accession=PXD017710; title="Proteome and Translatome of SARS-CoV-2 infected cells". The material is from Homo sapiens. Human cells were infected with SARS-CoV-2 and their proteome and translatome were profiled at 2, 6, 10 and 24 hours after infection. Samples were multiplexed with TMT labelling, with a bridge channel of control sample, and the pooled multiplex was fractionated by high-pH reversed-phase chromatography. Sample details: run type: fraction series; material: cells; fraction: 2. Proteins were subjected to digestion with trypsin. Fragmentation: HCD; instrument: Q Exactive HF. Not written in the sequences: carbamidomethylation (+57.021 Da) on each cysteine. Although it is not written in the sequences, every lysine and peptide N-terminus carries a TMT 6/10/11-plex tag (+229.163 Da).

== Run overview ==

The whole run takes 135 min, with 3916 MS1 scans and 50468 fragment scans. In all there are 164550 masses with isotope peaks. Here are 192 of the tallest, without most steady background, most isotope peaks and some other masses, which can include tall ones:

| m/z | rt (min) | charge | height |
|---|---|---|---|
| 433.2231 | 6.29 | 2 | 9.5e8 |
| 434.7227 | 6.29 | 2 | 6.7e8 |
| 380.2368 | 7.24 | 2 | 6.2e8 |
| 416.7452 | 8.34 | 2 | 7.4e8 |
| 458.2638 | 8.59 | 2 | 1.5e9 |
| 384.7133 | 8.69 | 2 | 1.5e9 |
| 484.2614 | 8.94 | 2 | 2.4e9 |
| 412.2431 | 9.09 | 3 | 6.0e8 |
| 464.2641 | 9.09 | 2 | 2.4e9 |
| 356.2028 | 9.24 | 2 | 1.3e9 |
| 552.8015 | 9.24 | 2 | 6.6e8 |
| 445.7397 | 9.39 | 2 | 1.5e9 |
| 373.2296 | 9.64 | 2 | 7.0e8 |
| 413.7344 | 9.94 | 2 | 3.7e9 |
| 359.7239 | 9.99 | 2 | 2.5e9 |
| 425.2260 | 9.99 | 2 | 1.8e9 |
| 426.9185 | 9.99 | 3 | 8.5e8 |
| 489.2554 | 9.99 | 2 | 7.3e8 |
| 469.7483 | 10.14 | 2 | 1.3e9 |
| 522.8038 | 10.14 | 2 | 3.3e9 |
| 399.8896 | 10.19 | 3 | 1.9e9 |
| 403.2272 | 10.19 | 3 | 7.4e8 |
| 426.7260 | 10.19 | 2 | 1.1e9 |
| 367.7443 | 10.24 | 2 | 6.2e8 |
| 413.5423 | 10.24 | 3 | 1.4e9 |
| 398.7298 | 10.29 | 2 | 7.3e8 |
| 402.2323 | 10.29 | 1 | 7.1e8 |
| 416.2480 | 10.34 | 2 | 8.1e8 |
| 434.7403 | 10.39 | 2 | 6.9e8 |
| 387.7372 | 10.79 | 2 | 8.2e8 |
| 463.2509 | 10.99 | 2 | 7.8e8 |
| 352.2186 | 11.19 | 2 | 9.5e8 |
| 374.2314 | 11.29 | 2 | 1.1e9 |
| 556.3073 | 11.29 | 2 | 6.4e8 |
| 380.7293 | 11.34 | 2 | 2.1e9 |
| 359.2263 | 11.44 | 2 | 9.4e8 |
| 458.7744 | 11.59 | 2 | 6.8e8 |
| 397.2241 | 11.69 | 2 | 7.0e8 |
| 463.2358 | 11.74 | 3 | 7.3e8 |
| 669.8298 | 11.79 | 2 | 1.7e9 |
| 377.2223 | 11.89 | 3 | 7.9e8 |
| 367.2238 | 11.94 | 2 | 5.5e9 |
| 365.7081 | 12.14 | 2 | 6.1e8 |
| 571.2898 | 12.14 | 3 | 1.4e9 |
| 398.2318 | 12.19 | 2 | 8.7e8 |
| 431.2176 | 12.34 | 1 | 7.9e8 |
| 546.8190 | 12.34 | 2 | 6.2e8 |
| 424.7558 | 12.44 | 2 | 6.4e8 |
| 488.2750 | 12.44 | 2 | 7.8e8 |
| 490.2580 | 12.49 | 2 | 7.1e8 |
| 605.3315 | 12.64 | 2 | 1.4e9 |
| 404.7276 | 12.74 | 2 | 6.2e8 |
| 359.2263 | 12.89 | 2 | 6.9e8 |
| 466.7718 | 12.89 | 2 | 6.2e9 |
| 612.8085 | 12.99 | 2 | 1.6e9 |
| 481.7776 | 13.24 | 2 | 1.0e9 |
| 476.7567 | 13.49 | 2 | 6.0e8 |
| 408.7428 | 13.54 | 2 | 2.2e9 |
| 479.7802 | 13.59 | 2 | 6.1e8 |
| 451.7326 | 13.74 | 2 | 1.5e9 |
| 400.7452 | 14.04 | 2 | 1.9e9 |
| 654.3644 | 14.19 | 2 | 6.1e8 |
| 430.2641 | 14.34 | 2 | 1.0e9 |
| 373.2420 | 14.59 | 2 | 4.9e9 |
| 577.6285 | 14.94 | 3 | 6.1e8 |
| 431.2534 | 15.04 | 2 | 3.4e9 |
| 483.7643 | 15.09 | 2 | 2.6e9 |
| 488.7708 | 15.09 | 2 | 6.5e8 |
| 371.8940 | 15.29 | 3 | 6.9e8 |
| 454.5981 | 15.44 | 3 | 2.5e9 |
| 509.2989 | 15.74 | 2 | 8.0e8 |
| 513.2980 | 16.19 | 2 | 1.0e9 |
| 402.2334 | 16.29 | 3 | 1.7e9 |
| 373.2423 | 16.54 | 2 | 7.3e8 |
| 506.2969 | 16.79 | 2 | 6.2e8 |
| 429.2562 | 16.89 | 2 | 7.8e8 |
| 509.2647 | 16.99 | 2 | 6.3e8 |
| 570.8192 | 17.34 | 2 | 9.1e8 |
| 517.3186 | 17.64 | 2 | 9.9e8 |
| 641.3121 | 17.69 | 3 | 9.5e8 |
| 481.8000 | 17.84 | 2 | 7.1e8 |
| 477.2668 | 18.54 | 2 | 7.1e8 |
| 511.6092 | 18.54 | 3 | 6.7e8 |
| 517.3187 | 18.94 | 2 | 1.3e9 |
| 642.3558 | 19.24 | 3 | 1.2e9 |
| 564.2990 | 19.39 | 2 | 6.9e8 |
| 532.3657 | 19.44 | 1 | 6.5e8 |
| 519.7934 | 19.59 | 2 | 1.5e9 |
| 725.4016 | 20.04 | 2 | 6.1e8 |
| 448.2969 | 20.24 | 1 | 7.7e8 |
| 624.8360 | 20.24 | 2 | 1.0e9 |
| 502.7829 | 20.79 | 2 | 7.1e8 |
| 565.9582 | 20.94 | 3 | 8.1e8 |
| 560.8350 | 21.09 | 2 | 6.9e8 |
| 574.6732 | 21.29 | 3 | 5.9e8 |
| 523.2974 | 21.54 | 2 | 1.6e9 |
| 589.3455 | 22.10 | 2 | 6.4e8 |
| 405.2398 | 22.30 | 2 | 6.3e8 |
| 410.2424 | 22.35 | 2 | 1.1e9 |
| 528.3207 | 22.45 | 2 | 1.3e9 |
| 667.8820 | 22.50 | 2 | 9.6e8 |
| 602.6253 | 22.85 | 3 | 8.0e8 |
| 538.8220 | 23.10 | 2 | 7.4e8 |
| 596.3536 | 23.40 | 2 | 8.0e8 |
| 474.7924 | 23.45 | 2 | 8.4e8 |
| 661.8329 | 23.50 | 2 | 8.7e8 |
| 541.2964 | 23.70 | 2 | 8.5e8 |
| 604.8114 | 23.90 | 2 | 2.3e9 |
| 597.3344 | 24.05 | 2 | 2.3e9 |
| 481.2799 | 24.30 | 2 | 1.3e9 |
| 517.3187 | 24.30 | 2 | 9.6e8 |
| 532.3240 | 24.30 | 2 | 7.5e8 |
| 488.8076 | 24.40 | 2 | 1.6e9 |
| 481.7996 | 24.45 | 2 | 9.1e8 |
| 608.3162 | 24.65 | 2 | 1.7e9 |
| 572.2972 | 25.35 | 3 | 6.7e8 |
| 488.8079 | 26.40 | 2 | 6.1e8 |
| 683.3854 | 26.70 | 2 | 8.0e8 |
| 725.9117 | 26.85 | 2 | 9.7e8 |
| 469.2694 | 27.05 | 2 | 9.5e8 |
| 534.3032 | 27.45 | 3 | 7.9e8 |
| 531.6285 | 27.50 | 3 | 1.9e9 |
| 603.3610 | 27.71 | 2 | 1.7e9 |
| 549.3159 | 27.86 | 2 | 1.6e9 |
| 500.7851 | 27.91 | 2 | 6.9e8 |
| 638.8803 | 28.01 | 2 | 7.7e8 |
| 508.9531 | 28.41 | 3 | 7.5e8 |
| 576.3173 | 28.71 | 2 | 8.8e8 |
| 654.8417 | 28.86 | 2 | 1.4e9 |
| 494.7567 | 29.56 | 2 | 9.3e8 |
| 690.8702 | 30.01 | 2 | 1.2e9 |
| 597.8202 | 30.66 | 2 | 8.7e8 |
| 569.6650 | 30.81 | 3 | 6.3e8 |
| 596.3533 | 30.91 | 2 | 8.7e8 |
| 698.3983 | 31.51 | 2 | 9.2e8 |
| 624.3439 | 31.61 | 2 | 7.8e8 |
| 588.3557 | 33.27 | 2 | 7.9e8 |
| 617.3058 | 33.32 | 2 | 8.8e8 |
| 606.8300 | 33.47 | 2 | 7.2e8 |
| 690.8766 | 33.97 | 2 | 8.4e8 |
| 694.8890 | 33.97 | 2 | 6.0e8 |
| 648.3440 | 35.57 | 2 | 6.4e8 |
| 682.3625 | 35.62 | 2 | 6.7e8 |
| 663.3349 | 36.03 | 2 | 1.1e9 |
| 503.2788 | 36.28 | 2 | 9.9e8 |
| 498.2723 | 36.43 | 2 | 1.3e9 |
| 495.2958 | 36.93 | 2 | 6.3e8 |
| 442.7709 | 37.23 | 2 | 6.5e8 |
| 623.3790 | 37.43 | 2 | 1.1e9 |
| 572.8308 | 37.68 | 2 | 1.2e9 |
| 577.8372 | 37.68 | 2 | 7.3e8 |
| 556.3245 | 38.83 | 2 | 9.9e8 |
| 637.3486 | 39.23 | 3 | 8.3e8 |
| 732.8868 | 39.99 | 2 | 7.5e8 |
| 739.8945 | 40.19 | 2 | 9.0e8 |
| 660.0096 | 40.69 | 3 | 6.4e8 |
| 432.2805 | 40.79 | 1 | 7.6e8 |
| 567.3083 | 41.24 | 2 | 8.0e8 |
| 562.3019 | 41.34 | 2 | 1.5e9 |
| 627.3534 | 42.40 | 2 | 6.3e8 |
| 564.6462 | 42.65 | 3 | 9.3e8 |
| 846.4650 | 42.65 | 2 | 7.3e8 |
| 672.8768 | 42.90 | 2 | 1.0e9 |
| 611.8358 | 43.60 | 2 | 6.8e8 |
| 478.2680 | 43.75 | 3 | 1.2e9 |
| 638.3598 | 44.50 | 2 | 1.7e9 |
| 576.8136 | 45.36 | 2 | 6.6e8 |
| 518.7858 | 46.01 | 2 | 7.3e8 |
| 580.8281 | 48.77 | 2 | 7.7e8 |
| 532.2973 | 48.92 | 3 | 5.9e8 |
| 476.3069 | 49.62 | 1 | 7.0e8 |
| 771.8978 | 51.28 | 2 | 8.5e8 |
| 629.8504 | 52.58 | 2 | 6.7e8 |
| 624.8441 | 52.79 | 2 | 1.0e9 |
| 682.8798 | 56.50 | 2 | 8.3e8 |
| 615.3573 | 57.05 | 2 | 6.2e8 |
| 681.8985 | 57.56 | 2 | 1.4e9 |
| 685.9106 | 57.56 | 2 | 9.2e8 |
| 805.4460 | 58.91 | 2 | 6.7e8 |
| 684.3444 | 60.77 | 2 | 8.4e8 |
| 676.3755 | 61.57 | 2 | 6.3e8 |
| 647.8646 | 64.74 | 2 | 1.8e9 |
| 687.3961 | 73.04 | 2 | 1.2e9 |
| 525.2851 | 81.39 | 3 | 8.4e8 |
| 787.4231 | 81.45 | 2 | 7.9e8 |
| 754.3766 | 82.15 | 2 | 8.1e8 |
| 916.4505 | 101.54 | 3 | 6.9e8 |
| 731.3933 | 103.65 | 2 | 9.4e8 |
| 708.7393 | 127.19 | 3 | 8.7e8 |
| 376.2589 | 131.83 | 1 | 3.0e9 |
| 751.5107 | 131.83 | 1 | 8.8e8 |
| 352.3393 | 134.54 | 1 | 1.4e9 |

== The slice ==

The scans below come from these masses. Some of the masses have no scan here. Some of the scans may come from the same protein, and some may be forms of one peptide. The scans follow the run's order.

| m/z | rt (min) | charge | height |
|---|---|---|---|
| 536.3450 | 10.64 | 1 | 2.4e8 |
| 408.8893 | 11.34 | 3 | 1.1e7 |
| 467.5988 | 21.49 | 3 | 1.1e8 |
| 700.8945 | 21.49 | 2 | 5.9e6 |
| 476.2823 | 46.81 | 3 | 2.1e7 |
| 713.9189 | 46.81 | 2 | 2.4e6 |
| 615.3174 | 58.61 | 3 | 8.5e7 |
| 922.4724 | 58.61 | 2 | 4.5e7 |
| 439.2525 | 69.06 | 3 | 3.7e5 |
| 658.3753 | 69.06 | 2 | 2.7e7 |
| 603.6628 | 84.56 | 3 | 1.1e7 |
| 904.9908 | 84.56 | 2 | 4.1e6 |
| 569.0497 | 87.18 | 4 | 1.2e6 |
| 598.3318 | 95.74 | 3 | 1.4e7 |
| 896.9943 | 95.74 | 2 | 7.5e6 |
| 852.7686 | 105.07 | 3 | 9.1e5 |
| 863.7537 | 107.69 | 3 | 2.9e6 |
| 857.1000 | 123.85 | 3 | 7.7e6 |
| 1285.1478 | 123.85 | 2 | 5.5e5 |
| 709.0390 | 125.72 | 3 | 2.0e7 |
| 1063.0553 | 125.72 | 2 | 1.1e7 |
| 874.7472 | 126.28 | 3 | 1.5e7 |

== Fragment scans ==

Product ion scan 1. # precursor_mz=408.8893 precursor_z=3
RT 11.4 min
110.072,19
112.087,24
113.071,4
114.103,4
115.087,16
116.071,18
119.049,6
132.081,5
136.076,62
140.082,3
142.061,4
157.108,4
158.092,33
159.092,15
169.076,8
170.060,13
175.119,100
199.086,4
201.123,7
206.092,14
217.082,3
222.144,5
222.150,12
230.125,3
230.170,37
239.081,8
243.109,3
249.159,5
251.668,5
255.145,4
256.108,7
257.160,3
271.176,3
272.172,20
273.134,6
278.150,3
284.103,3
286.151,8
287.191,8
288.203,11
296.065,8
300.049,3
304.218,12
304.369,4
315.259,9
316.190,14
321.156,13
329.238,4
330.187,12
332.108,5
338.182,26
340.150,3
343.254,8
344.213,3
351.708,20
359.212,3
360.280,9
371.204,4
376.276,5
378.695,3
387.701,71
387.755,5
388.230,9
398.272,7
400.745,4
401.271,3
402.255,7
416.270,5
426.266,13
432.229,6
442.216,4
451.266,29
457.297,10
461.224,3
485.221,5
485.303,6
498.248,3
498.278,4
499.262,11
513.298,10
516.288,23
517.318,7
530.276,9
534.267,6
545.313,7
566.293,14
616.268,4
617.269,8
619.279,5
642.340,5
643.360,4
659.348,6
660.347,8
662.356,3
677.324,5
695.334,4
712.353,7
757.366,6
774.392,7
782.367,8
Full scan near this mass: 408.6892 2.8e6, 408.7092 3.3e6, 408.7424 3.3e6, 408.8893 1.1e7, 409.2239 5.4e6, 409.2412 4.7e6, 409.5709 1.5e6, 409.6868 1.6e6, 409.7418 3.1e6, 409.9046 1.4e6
Leading candidate: GRSEDIYR (99%)
Protein: UDP-glucose:glycoprotein glucosyltransferase 1 (UGGT1, Q9NYU2)
Fragment matches:
y1: 175.119
b5(2+): 387.701
immonium Y: 136.076
whole tag: 230.170
y1-NH3: 158.092
y3: 451.266
y2: 338.182
immonium R-NH3: 112.087
y4: 566.293
y2-NH3: 321.156
b2-NH3: 426.266
b4(2+): 330.187
b2(2+): 222.150
b3-NH3: 513.298
b1: 287.191
y6: 782.367
b5: 774.392
b5-NH3: 757.366
int. SED: 332.108
y5-H2O: 677.324
b4-NH3: 642.340
y1-H2O: 157.108
y5: 695.334
b5-H2O(2+): 378.695
int. SE: 217.082
y7-NH3(2+): 461.224

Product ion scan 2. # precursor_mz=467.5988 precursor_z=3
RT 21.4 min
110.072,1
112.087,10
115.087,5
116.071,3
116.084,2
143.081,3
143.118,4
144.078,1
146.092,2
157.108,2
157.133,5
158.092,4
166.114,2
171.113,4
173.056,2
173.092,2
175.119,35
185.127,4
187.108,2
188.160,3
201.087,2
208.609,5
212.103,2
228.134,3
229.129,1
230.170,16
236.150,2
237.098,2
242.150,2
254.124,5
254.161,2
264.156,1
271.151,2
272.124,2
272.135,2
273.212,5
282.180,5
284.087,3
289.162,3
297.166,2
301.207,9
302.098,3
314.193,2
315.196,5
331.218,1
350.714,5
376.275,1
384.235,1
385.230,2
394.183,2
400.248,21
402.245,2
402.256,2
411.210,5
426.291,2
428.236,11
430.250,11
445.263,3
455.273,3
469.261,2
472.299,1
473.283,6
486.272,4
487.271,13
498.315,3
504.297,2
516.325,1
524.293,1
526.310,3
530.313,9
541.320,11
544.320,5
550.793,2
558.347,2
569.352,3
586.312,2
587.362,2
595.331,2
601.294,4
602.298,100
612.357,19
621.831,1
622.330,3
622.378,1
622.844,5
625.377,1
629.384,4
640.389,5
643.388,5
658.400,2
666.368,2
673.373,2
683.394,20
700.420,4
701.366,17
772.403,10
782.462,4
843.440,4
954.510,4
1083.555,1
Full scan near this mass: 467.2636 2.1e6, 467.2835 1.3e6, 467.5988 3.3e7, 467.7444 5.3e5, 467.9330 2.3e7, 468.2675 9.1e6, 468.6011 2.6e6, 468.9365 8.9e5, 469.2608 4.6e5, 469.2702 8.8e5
Leading candidate: AEGDVAALNRR (99%)
Protein: Tropomyosin alpha-4 chain (TPM4, P67936)
Fragment matches:
b4: 602.298
y1: 175.119
y7(2+): 400.248
y6-NH3: 683.394
y5-NH3: 612.357
b5: 701.366
whole tag: 230.170
b3: 487.271
y3-NH3: 428.236
y4-NH3: 541.320
b2: 430.250
immonium R-NH3: 112.087
b6: 772.403
b1: 301.207
int. AA-CO: 115.087
a1: 273.212
y6(2+): 350.714
y5(2+): 315.196
int. AL-CO: 157.133
int. VA: 171.113
int. AL: 185.127
int. VA-CO: 143.118
y9(2+): 486.272
y7-NH3: 782.462
b7: 843.440
y9-NH3: 954.510
y5: 629.384
y1-NH3: 158.092
y6: 700.420
int. EGD-H2O: 284.087
int. AA: 143.081
int. EGD: 302.098
int. LN: 228.134
int. ALNR: 455.273
y3: 445.263
y2-NH3: 314.193
a5: 673.373
int. VAA: 242.150
a2: 402.256
int. GDV: 272.124
y4: 558.347
y1-H2O: 157.108
b3-H2O: 469.261
int. NR: 271.151
int. GD: 173.056
y2(2+): 166.114
y10(2+): 550.793
int. LNR: 384.235
y10-NH3: 1083.555
y2: 331.218

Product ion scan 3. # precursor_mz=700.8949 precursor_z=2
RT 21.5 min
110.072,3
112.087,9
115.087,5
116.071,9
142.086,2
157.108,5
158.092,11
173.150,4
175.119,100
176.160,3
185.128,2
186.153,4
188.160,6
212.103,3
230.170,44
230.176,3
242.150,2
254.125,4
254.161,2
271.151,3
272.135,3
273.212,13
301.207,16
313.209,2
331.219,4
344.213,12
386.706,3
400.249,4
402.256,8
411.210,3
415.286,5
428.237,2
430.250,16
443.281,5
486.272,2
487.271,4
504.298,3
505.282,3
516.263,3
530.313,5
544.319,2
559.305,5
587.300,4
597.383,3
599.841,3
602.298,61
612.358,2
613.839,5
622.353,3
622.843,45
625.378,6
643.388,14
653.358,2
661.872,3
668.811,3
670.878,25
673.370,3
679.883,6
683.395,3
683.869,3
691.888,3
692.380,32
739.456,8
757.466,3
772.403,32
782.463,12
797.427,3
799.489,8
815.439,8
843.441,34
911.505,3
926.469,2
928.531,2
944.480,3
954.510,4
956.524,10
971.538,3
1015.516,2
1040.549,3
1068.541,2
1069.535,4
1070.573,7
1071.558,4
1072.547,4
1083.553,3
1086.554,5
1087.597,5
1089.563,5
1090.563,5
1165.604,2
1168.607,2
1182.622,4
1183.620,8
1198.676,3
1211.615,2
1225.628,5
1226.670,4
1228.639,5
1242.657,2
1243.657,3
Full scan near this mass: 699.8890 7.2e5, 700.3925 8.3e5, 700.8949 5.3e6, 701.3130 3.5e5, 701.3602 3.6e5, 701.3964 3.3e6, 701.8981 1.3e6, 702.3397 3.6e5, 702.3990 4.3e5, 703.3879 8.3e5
The same neutral mass as scan 2, at another charge and at about the same time. Shared peaks include that scan's b3, b4, b6, b7, y1, y2, y7(2+) and y9(2+).
Leading candidate: AEGDVAALNRR (99%)
Protein: Tropomyosin alpha-4 chain (TPM4, P67936)
Fragment matches:
y1: 175.119
b4: 602.298
whole tag: 230.170
b7: 843.441
p-NH3(2+): 692.380
b6: 772.403
b1: 301.207
b2: 430.250
a1: 273.212
y7-NH3: 782.463
y1-NH3: 158.092
b8: 956.524
immonium R-NH3: 112.087
a2: 402.256
y7: 799.489
b9: 1070.573
y1-H2O: 157.108
b10(2+): 613.839
b10: 1226.670
y7(2+): 400.249
y2: 331.219
b3: 487.271
y9-NH3: 954.510
p-H2O(2+): 691.888
y6-NH3: 683.395
y10-NH3: 1083.553
y9: 971.538
int. NR: 271.151
a10: 1198.676
int. VAA: 242.150
y9(2+): 486.272
y5-NH3: 612.358
y3-NH3: 428.237
y2-H2O: 313.209
int. AL: 185.128
a8: 928.531

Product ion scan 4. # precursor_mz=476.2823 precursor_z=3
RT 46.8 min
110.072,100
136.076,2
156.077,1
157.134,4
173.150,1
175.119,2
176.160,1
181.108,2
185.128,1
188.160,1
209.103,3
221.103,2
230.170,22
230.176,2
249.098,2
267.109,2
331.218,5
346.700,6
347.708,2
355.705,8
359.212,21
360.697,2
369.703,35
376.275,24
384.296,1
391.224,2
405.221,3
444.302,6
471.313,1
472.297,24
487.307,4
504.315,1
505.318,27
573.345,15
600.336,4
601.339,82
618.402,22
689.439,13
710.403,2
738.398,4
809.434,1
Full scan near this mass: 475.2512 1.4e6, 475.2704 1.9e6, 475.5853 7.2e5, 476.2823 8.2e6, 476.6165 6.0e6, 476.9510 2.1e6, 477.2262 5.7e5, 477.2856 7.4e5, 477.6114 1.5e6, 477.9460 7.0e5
Leading candidate: ELEHALEK (99%)
Protein: Porphobilinogen deaminase (HMBS, P08397)
Fragment matches:
immonium H: 110.072
b3: 601.339
b4(2+): 369.703
y2: 505.318
y1: 376.275
b2: 472.297
whole tag: 230.170
y3: 618.402
b1: 359.212
a3: 573.345
y4: 689.439
a2: 444.302
a1: 331.218
int. AL-CO: 157.134
b4: 738.398
y2-H2O: 487.307
int. HA: 209.103
b5(2+): 405.221
a4: 710.403
int. HA-CO: 181.108
b4-H2O(2+): 360.697
int. EH-H2O: 249.098
int. EH: 267.109
b5: 809.434
int. AL: 185.128

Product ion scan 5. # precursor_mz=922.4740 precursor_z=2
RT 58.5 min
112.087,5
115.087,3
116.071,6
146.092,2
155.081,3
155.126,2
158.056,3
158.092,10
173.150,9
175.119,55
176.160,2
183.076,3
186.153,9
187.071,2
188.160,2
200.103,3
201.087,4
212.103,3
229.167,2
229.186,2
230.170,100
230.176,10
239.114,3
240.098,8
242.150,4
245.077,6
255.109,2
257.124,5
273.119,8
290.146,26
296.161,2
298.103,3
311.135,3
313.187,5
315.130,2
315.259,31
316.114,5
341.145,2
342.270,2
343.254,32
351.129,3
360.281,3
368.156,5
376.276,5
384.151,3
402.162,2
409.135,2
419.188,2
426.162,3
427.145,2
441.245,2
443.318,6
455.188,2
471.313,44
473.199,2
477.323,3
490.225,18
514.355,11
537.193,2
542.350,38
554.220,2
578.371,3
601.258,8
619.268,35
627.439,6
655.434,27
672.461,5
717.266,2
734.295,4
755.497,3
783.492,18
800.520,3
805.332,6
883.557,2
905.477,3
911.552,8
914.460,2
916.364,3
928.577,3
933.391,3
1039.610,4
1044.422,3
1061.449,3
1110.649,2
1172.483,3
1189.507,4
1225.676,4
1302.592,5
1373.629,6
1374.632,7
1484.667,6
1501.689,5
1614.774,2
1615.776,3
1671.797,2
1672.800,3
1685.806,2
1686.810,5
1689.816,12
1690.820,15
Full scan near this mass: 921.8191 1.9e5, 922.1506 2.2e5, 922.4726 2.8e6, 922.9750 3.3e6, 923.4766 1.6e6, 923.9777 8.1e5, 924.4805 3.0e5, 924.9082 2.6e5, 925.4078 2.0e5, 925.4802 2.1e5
Leading candidate: IQALQQQADEAEDR (99%)
Protein: Tropomyosin alpha-4 chain (TPM4, P67936)
Fragment matches:
whole tag: 230.170
y1: 175.119
b2: 471.313
b3: 542.350
y5: 619.268
b1: 343.254
a1: 315.259
b4: 655.434
y2: 290.146
b5: 783.492
y4: 490.225
a3: 514.355
y1-NH3: 158.092
y5-H2O: 601.258
b6: 911.552
y2-NH3: 273.119
y12 isotope: 1374.632
y13-NH3: 1484.667
int. DE: 245.077
y12: 1373.629
a2: 443.318
a4: 627.439
y7: 805.332
y11: 1302.592
int. ADE: 316.114
int. QQ: 257.124
int. QAL: 313.187
y13: 1501.689
immonium R-NH3: 112.087
b7: 1039.610
int. LQ: 242.150
y6: 734.295
y10: 1189.507
b9: 1225.676
int. EA: 201.087
y8: 933.391
y9-NH3: 1044.422
y9: 1061.449
a5: 755.497
int. QA: 200.103
y10-NH3: 1172.483
int. EA-H2O: 183.076
int. ADE-H2O: 298.103
y8-NH3: 916.364
y4-NH3: 473.199
y3: 419.188
int. QAD: 315.130
a6: 883.557
int. QALQ: 441.245
y3-NH3: 402.162
int. AD: 187.071
b8: 1110.649
y6-NH3: 717.266

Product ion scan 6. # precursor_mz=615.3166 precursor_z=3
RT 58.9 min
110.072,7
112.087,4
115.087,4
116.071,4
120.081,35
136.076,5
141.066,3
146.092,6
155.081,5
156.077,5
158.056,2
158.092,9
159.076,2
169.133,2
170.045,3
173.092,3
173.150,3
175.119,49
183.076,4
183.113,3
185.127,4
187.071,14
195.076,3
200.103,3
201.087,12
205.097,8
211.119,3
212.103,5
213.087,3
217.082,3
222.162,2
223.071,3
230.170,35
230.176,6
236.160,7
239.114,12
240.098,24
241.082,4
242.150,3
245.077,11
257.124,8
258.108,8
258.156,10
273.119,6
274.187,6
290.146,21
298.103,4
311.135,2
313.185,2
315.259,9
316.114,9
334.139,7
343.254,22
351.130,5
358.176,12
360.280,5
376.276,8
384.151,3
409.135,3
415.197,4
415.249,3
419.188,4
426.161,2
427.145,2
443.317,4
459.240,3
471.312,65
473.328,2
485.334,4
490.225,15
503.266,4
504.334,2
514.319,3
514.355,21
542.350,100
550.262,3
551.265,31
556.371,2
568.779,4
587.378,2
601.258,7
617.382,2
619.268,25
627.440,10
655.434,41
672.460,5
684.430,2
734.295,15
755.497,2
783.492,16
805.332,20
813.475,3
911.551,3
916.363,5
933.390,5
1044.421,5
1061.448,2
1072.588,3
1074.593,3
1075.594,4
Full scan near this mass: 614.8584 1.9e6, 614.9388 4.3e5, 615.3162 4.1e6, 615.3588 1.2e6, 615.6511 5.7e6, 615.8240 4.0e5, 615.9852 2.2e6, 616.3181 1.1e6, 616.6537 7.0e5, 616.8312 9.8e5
Same neutral mass as scan 5, in a different charge state and at about the same time. The peaks in common include scan 5's y2, y3, y4, y5, y6, y7, y8 and y9.
Leading candidate: IQALQQQADEAEDR (99%)
Protein: Tropomyosin alpha-4 chain (TPM4, P67936)
Fragment matches:
b3: 542.350
b2: 471.312
y1: 175.119
b4: 655.434
whole tag: 230.170
y5: 619.268
b1: 343.254
a3: 514.355
y2: 290.146
y7: 805.332
b5: 783.492
y4: 490.225
y6: 734.295
int. AD: 187.071
int. EA: 201.087
int. DE: 245.077
a4: 627.440
a1: 315.259
y1-NH3: 158.092
int. ADE: 316.114
int. QQ: 257.124
y5-H2O: 601.258
y2-NH3: 273.119
y8: 933.390
y8-NH3: 916.363
y9-NH3: 1044.421
immonium R-NH3: 112.087
y3: 419.188
a2: 443.317
int. ADE-H2O: 298.103
int. EA-H2O: 183.076
int. AL: 185.127
int. QA: 200.103
int. EA-CO: 173.092
b6: 911.551
int. LQ: 242.150
int. DE-CO: 217.082
int. AD-CO: 159.076
int. QAL: 313.185
y9: 1061.448
a5: 755.497

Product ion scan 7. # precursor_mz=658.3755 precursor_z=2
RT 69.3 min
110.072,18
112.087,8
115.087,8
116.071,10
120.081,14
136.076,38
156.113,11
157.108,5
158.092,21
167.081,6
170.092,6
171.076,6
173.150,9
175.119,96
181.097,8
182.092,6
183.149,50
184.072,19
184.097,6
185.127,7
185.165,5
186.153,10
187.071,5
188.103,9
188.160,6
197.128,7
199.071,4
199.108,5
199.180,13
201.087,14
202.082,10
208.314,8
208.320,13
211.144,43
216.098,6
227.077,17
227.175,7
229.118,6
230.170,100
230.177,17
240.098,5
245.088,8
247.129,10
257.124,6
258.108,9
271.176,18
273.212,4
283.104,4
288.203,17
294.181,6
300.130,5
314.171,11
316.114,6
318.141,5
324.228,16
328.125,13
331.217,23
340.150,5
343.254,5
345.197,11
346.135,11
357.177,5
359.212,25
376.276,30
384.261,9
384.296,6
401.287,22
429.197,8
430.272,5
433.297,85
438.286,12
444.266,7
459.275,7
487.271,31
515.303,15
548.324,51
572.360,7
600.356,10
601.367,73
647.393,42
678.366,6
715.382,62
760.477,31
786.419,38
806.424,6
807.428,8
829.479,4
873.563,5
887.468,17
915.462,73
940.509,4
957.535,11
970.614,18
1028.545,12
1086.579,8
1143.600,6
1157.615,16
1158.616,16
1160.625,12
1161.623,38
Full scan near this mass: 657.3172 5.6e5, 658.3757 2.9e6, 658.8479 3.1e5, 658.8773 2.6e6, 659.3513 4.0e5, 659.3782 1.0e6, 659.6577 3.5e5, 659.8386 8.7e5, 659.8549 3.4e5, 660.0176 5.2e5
Leading candidate: EQLDAELLR (99%)
Protein: DNA-directed RNA polymerase I subunit RPA43 (POLR1F, Q3B726)
Fragment matches:
whole tag: 230.170
y1: 175.119
y5: 601.367
b6: 915.462
b4: 715.382
b5: 786.419
b2: 487.271
b1: 359.212
a1: 331.217
y3: 401.287
y1-NH3: 158.092
y2-NH3: 271.176
a6: 887.468
y2: 288.203
b7: 1028.545
y8: 957.535
int. AEL: 314.171
b3: 600.356
y3-NH3: 384.261
immonium R-NH3: 112.087
int. LDAE: 429.197
a2: 459.275
a3: 572.360
int. DAE: 316.114
int. QLD: 357.177
y1-H2O: 157.108
y8-NH3: 940.509
y7: 829.479

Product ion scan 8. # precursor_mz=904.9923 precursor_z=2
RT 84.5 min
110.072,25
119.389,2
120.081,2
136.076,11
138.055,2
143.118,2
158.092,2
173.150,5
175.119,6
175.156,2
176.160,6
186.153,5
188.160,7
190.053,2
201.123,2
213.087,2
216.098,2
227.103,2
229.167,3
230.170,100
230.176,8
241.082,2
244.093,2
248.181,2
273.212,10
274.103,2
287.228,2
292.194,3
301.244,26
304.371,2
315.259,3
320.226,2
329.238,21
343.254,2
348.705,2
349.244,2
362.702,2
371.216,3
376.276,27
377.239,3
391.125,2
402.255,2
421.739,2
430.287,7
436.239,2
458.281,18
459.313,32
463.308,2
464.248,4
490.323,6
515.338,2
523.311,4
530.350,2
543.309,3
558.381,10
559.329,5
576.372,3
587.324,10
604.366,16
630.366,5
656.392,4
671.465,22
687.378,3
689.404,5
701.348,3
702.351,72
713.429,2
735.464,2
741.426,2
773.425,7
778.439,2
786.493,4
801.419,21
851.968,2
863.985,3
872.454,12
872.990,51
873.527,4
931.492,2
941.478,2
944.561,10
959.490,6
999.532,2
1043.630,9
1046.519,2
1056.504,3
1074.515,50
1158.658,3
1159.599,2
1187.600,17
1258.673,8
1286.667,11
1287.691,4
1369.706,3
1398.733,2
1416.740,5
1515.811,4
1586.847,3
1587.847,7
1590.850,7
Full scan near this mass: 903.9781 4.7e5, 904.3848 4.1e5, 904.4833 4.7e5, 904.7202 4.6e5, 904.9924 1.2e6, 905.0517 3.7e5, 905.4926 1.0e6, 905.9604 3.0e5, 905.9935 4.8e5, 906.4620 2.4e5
Leading candidate: VEEDVASDLVM(+15.99)K (99%)
Protein: UDP-glucose:glycoprotein glucosyltransferase 1 (UGGT1, Q9NYU2)
Fragment matches:
whole tag: 230.170
b4: 702.351
p-CH4SO(2+): 872.990
b8: 1074.515
y2-CH4SO: 459.313
y1: 376.276
a1: 301.244
y4-CH4SO: 671.465
b5: 801.419
b1: 329.238
b2: 458.281
b9: 1187.600
y3-H2O: 604.366
b6: 872.454
b10: 1286.667
b3: 587.324
y3-CH4SO: 558.381
y7-CH4SO: 944.561
y8-CH4SO: 1043.630
a10: 1258.673
a5: 773.425
a2: 430.287
b7: 959.490
a3: 559.329
y11-CH4SO: 1416.740
y5-CH4SO: 786.493
y2: 523.311
y10-CH4SO: 1287.691
y6-CH4SO: 873.527
y9-CH4SO: 1158.658
b8-H2O: 1056.504
b11-CH4SO: 1369.706
a9: 1159.599
y4: 735.464
int. ASD: 274.103
b7-H2O: 941.478
a7: 931.492
a8: 1046.519

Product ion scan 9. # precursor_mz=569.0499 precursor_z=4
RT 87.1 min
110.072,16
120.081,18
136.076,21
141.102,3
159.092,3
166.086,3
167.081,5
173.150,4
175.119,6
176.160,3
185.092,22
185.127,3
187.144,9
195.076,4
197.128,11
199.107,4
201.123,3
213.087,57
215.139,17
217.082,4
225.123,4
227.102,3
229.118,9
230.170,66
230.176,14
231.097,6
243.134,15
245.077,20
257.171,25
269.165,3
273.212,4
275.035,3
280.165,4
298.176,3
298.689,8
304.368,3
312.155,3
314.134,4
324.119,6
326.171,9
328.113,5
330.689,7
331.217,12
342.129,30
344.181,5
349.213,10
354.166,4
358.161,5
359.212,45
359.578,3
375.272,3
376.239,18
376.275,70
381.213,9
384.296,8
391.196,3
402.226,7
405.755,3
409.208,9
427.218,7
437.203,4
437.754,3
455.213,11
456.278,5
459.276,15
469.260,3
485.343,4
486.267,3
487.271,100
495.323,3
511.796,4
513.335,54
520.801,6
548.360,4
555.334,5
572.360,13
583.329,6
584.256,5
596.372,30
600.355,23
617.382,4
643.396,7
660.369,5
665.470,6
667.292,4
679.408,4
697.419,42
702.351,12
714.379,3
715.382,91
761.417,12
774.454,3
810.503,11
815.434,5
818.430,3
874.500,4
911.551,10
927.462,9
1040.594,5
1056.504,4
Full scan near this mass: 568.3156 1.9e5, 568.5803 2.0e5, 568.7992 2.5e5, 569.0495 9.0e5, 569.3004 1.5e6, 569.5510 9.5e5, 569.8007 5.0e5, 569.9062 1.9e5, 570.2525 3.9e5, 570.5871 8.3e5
Leading candidate: EQLDPDELETITM(+15.99)HK (99%)
Protein: UDP-glucose:glycoprotein glucosyltransferase 1 (UGGT1, Q9NYU2)
Fragment matches:
b2: 487.271
b4: 715.382
y1: 376.275
whole tag: 230.170
int. DP: 213.087
y2: 513.335
b1: 359.212
y4-CH4SO: 697.419
y3-CH4SO: 596.372
int. PDE: 342.129
y2(2+): 257.171
b3: 600.355
int. DP-CO: 185.092
int. DE: 245.077
int. TI: 215.139
immonium H: 110.072
a2: 459.276
int. EL: 243.134
a3: 572.360
y4: 761.417
a1: 331.217
int. PDEL: 455.213
int. TI-H2O: 197.128
y5-CH4SO: 810.503
y4-CH4SO(2+): 349.213
y6-CH4SO: 911.551
y4(2+): 381.213
int. LDP: 326.171
b6: 927.462
int. TI-CO: 187.144
int. LD: 229.118
y3-CH4SO(2+): 298.689
y3(2+): 330.689
b3-NH3: 583.329
int. ET: 231.097
int. PDE-H2O: 324.119
int. DEL: 358.161
int. LET: 344.181
y7-CH4SO: 1040.594
y3: 660.369
int. PDELE: 584.256
int. DPD: 328.113
int. EL-H2O: 225.123
b7: 1056.504
y5: 874.500
int. DE-CO: 217.082
b2-H2O: 469.260
int. LD-CO: 201.123
y2-H2O: 495.323
y5-CH4SO(2+): 405.755
y5(2+): 437.754

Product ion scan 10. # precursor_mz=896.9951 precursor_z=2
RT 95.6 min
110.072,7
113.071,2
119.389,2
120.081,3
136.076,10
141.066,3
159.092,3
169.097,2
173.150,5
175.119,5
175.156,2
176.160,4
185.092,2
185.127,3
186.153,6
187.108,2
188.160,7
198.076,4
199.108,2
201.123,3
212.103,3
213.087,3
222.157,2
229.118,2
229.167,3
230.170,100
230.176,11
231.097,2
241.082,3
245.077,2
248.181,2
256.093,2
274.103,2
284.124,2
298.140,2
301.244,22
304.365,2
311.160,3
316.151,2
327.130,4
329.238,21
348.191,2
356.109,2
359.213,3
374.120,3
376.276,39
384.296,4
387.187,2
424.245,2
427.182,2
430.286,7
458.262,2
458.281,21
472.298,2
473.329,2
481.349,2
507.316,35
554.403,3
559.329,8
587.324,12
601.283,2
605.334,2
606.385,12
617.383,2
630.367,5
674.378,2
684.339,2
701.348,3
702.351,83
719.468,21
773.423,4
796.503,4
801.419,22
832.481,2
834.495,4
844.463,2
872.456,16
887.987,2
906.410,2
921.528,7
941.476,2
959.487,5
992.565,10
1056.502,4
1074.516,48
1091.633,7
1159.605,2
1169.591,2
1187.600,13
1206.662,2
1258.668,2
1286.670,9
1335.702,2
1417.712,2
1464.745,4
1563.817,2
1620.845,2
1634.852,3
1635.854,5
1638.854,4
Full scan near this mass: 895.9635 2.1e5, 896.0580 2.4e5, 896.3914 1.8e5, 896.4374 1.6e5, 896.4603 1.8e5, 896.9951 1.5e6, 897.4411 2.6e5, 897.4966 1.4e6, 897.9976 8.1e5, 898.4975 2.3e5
Relative to scan 8, the neutral mass is about 15.99 Da lighter. Recurring here: scan 8's b4, b5, b6, b7, b8, b9, b10 and y1. Moved by the same mass: scan 8's y2 to 507.316, y4 to 719.468.
Leading candidate: VEEDVASDLVMK (99%)
Protein: UDP-glucose:glycoprotein glucosyltransferase 1 (UGGT1, Q9NYU2)
Fragment matches:
whole tag: 230.170
b4: 702.351
b8: 1074.516
y1: 376.276
y2: 507.316
b5: 801.419
a1: 301.244
b1: 329.238
y4: 719.468
b2: 458.281
b6: 872.456
b9: 1187.600
y3: 606.385
b3: 587.324
y7: 992.565
b10: 1286.670
a3: 559.329
y6: 921.528
y8: 1091.633
a2: 430.286
b7: 959.487
y5: 834.495
a5: 773.423
b8-H2O: 1056.502
y11: 1464.745
int. EED: 374.120
int. DL-CO: 201.123
y9: 1206.662
p-H2O(2+): 887.987
b7-H2O: 941.476
int. SDL: 316.151
b4-H2O: 684.339
int. ED: 245.077
int. ASD: 274.103
int. ASDL: 387.187
y10: 1335.702
int. ASD-H2O: 256.093
b9-H2O: 1169.591
int. SDL-H2O: 298.140
b11: 1417.712
a6: 844.463
a10: 1258.668
a9: 1159.605
int. EED-H2O: 356.109
int. DL: 229.118

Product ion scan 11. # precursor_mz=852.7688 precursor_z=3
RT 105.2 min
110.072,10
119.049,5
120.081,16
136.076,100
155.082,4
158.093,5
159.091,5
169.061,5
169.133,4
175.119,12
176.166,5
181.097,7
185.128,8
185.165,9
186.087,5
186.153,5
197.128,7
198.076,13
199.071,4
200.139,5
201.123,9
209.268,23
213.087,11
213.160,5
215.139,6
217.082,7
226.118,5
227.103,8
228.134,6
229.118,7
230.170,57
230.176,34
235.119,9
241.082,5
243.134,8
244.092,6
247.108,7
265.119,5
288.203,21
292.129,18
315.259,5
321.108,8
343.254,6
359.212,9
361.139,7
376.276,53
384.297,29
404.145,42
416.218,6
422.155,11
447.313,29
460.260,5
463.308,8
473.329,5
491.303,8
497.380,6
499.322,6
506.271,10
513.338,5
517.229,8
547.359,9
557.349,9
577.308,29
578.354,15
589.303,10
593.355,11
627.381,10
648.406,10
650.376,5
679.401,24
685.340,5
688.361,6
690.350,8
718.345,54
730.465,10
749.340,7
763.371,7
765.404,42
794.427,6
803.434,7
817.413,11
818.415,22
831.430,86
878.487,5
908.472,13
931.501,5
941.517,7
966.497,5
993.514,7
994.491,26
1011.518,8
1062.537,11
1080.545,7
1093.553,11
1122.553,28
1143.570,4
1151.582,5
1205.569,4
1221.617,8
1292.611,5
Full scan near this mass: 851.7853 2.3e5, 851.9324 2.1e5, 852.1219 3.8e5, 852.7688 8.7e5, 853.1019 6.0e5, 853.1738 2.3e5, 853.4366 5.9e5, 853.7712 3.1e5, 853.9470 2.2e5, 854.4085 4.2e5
Leading candidate: ETEELYQVIEGQNDTMAK (99%)
Protein: Myomegalin (PDE4DIP, Q5VU43)
Fragment matches:
immonium Y: 136.076
b5: 831.430
whole tag: 230.170
b4: 718.345
y1: 376.276
y2: 447.313
b7: 1122.553
b6: 994.491
y4: 679.401
y3: 578.354
y6: 908.472
y8: 1093.553
b3: 589.303
b1: 359.212
a4: 690.350
b8: 1221.617
a5: 803.434
y5: 794.427
a6: 966.497
b2: 460.260
y9-NH3: 1205.569

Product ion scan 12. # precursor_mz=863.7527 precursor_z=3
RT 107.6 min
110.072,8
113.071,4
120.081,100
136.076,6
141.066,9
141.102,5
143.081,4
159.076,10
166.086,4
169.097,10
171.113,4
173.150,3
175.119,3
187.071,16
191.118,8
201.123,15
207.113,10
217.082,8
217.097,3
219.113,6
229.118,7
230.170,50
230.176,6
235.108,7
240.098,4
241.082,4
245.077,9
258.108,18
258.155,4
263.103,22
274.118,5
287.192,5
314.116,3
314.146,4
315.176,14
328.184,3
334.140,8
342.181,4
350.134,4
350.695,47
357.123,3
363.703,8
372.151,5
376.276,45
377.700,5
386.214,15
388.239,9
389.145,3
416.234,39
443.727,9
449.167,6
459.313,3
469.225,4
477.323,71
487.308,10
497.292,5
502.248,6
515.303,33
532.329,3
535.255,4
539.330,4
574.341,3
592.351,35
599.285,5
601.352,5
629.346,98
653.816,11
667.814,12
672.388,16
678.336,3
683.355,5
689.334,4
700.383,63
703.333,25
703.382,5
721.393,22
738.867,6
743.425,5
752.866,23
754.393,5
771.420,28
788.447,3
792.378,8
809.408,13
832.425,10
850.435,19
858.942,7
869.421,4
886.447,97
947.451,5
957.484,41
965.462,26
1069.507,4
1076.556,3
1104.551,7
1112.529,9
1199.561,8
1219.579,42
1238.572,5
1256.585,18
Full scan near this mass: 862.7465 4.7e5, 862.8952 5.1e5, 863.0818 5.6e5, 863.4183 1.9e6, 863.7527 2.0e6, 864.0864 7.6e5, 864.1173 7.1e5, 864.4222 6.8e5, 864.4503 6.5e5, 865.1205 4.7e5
Leading candidate: unidentified

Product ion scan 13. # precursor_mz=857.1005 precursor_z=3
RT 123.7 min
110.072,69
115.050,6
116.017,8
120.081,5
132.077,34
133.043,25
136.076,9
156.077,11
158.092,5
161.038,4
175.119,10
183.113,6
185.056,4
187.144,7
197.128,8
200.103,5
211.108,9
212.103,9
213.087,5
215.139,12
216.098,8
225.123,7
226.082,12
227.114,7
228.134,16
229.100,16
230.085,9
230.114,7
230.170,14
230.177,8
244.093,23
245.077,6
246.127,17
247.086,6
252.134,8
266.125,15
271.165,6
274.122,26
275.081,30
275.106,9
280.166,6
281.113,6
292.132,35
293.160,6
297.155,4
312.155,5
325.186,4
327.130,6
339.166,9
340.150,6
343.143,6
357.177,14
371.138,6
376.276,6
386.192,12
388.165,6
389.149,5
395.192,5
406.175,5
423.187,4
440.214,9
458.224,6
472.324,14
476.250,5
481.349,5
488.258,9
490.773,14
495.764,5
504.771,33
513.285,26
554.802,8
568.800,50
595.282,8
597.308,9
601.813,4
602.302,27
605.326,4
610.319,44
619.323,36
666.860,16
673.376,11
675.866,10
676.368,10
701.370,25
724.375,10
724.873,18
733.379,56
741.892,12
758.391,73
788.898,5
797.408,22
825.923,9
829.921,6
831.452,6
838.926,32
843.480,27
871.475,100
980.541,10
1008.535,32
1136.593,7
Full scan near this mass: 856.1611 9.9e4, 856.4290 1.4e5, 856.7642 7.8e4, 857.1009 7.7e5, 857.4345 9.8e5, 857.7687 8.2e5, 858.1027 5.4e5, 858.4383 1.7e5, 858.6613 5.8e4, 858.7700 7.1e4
Leading candidate: EENVGLHQTLDQTLNELNCI (99%)
Protein: Tropomyosin alpha-4 chain (TPM4, P67936)
Fragment matches:
b6: 871.475
b5: 758.391
immonium H: 110.072
b11(2+): 733.379
b8(2+): 568.800
b9-H2O(2+): 610.319
b9(2+): 619.323
y2: 292.132
b7(2+): 504.771
b13-H2O(2+): 838.926
b7: 1008.535
int. NC: 275.081
b3: 602.302
a6: 843.480
y2-H2O: 274.122
immonium C(cam): 133.043
b4: 701.370
int. EN: 244.093
b12(2+): 797.408
b11-NH3(2+): 724.873
int. LN: 228.134
b10-H2O(2+): 666.860
int. HQ: 266.125
whole tag: 230.170
int. LDQ: 357.177
int. EN-H2O: 226.082
int. TL: 215.139
a4: 673.376
b10(2+) isotope: 676.368
b10(2+): 675.866
b11-H2O(2+): 724.375
a7: 980.541
int. QT-H2O: 212.103
b2: 488.258
int. EN-CO: 216.098
int. TL-H2O: 197.128
int. QT: 230.114
int. TL-CO: 187.144
b8: 1136.593
int. QTLD: 458.224
int. NC-CO: 247.086
y3-H2O: 388.165
y3-NH3: 389.149
y3: 406.175
b7-H2O(2+): 495.764
b12-NH3(2+): 788.898

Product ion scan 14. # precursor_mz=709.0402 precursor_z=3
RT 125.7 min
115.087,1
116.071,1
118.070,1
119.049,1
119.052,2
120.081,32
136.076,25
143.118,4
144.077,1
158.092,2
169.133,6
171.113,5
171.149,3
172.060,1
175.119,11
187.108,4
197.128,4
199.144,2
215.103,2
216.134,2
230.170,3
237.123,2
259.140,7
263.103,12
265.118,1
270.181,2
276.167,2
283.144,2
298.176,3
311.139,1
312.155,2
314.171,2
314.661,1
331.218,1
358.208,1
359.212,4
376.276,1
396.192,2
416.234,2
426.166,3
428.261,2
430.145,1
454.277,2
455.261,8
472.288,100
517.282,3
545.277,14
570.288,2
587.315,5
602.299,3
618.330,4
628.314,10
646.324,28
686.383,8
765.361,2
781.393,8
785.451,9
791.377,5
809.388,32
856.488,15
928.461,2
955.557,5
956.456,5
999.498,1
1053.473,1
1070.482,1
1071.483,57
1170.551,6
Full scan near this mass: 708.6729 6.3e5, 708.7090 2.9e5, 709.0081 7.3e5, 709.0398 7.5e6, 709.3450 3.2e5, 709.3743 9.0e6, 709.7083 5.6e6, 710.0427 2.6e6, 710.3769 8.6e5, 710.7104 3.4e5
Leading candidate: EGETYFDVVAVVDPVTR (99%)
Protein: UDP-glucose:glycoprotein glucosyltransferase 1 (UGGT1, Q9NYU2)
Fragment matches:
y4: 472.288
b7: 1071.483
b5: 809.388
immonium F: 120.081
b4: 646.324
immonium Y: 136.076
y8: 856.488
b3: 545.277
int. FD: 263.103
y1: 175.119
b4-H2O: 628.314
y7: 785.451
y4-NH3: 455.261
a5: 781.393
y6: 686.383
y2-NH3: 259.140
b8: 1170.551
int. PV-CO: 169.133
y9: 955.557
y5: 587.315
int. VA: 171.113
b5-H2O: 791.377
b6: 956.456
b1: 359.212
int. PV: 197.128
int. VA-CO: 143.118
a4: 618.330
int. DV-CO: 187.108
whole tag: 230.170
int. YFD: 426.166
int. PVT: 298.176
a3: 517.282
int. VV-CO: 171.149
y4-H2O: 454.277
y1-NH3: 158.092
y2: 276.167
b2: 416.234
int. TY-CO: 237.123
int. DV: 215.103
a6: 928.461
y5-NH3: 570.288
int. VVA: 270.181
int. DVV: 314.171
int. YF-CO: 283.144
int. VDP: 312.155
int. VV: 199.144
a1: 331.218
b7-H2O: 1053.473
int. YF: 311.139
y3-NH3: 358.208
int. TY: 265.118

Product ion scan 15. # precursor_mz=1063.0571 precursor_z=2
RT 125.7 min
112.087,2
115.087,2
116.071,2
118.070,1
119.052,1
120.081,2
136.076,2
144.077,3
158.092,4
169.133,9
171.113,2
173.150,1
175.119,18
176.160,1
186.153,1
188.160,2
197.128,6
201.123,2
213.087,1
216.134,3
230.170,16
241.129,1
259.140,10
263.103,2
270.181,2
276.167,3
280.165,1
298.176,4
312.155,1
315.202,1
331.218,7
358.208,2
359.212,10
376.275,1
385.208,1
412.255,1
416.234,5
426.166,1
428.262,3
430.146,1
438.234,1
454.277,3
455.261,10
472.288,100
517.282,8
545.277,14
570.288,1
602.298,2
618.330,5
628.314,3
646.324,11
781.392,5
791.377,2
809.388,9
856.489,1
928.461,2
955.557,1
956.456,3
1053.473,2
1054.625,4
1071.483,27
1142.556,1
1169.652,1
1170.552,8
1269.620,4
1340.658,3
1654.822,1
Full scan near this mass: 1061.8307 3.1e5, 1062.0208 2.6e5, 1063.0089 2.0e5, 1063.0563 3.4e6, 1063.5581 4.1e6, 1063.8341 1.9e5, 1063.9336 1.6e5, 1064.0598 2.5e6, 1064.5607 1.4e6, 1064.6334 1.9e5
Same neutral mass as scan 14, at another charge and at about the same time. Recurring here: that scan's b6, b7, b8, y1, y2, y4, y8 and y9.
Leading candidate: EGETYFDVVAVVDPVTR (99%)
Protein: UDP-glucose:glycoprotein glucosyltransferase 1 (UGGT1, Q9NYU2)
Fragment matches:
y4: 472.288
b7: 1071.483
y1: 175.119
whole tag: 230.170
b3: 545.277
b4: 646.324
y4-NH3: 455.261
y2-NH3: 259.140
b1: 359.212
b5: 809.388
int. PV-CO: 169.133
b8: 1170.552
a3: 517.282
a1: 331.218
int. PV: 197.128
a5: 781.392
b2: 416.234
a4: 618.330
b9: 1269.620
y1-NH3: 158.092
y10: 1054.625
int. PVT: 298.176
y2: 276.167
b6: 956.456
y4-H2O: 454.277
b10: 1340.658
b4-H2O: 628.314
immonium F: 120.081
a6: 928.461
immonium Y: 136.076
int. FD: 263.103
int. VA: 171.113
y3-NH3: 358.208
b5-H2O: 791.377
b7-H2O: 1053.473
int. VVA: 270.181
int. VT: 201.123
immonium R-NH3: 112.087
y8: 856.489
int. YFD: 426.166
y5-NH3: 570.288
int. VDP: 312.155
a8: 1142.556
y9: 955.557
int. DVVA: 385.208
y11: 1169.652
int. PVT-H2O: 280.165
int. DP: 213.087

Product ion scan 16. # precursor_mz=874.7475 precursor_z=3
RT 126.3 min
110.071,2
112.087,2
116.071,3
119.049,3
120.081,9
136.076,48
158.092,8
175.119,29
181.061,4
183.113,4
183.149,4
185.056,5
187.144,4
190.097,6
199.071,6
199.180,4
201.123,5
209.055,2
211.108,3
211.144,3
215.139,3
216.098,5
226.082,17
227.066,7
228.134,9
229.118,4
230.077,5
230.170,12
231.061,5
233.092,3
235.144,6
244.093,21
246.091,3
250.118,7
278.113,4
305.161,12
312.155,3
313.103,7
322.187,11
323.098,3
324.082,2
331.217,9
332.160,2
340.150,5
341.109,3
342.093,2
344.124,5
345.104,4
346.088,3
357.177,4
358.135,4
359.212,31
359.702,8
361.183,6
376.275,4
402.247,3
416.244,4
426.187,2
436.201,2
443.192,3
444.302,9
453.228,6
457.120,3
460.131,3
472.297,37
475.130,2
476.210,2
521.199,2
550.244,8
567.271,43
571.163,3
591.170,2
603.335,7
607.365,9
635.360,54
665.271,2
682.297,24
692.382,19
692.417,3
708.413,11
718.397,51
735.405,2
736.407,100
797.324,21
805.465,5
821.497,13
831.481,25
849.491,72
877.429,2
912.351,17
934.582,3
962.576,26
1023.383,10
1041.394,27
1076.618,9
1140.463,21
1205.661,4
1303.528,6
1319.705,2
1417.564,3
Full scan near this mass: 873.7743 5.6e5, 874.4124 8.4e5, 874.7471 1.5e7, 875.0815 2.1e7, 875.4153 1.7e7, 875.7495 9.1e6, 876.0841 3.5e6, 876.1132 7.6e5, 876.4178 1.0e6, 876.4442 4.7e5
Leading candidate: ELYTLLNENYVEDDDNMFR (99%)
Protein: Glycylpeptide N-tetradecanoyltransferase 1 (NMT1, P30419) (or a close relative)
Fragment matches:
b4: 736.407
b5: 849.491
b3: 635.360
b4-H2O: 718.397
immonium Y: 136.076
y4: 567.271
b2: 472.297
b1: 359.212
y1: 175.119
y8: 1041.394
b6: 962.576
b5-H2O: 831.481
y5: 682.297
y9: 1140.463
y6: 797.324
int. NE: 244.093
y7: 912.351
int. NE-H2O: 226.082
a5: 821.497
whole tag: 230.170
y2-NH3: 305.161
y2: 322.187
a4: 708.413
y8-H2O: 1023.383
a3: 607.365
immonium F: 120.081
a2: 444.302
int. LN: 228.134
a1: 331.217
b7: 1076.618
y4-NH3: 550.244
y1-NH3: 158.092
int. NY-CO: 250.118
y3: 453.228
y10: 1303.528
int. DN: 230.077
int. VE-CO: 201.123
int. NE-CO: 216.098
int. DD: 231.061
int. DDN: 345.104
int. NY: 278.113
int. VE: 229.118
int. NEN: 358.135
b8: 1205.661
int. LNE: 357.177
int. TL-CO: 187.144
int. VE-H2O: 211.108
int. DDD: 346.088
y11: 1417.564
int. NM: 246.091
a6: 934.582
int. DDDN: 460.131
int. TL: 215.139
y3-NH3: 436.201
int. EDDD: 475.130
immonium R-NH3: 112.087
y5-NH3: 665.271
y8(2+): 521.199
b9: 1319.705

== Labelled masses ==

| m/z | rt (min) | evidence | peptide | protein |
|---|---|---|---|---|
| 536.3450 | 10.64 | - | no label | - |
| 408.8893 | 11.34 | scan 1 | GRSEDIYR | UGGT1 |
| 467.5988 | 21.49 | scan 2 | AEGDVAALNRR | TPM4 |
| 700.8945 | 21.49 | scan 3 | AEGDVAALNRR | TPM4 |
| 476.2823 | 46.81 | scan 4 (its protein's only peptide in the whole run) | ELEHALEK | HMBS (rests on one peptide) |
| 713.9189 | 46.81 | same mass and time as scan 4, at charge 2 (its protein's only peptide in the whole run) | ELEHALEK | HMBS (rests on one peptide) |
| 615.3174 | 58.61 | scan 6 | IQALQQQADEAEDR | TPM4 |
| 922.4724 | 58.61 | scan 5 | IQALQQQADEAEDR | TPM4 |
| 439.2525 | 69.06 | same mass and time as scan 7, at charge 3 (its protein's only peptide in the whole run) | EQLDAELLR | POLR1F (rests on one peptide) |
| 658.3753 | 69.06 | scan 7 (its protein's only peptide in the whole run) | EQLDAELLR | POLR1F (rests on one peptide) |
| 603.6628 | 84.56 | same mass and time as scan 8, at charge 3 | VEEDVASDLVM(+15.99)K | UGGT1 |
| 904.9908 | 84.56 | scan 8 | VEEDVASDLVM(+15.99)K | UGGT1 |
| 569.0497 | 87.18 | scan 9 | EQLDPDELETITM(+15.99)HK | UGGT1 |
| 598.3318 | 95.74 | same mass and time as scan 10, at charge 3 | VEEDVASDLVMK | UGGT1 |
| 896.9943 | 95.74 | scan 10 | VEEDVASDLVMK | UGGT1 |
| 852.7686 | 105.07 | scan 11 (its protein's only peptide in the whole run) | ETEELYQVIEGQNDTMAK | PDE4DIP (rests on one peptide) |
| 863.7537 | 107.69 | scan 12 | no label | - |
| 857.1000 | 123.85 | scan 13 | EENVGLHQTLDQTLNELNCI | TPM4 |
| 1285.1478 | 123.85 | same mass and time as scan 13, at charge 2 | EENVGLHQTLDQTLNELNCI | TPM4 |
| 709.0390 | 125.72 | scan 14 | EGETYFDVVAVVDPVTR | UGGT1 |
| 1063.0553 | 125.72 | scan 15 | EGETYFDVVAVVDPVTR | UGGT1 |
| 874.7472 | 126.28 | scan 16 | ELYTLLNENYVEDDDNMFR | NMT1 (or a close relative) |

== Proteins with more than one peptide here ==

- Scans 1, 8, 9, 10, 14 and 15: 4 peptides of UDP-glucose:glycoprotein glucosyltransferase 1 (UGGT1, Q9NYU2). These scans cover residues 644-658, 938-949, 982-998 and 1170-1177 of its 1555 residues.
- Scans 2, 3, 5, 6 and 13: 3 peptides of Tropomyosin alpha-4 chain (TPM4, P67936). These scans cover residues 14-27, 45-55 and 229-248 of its 248 residues.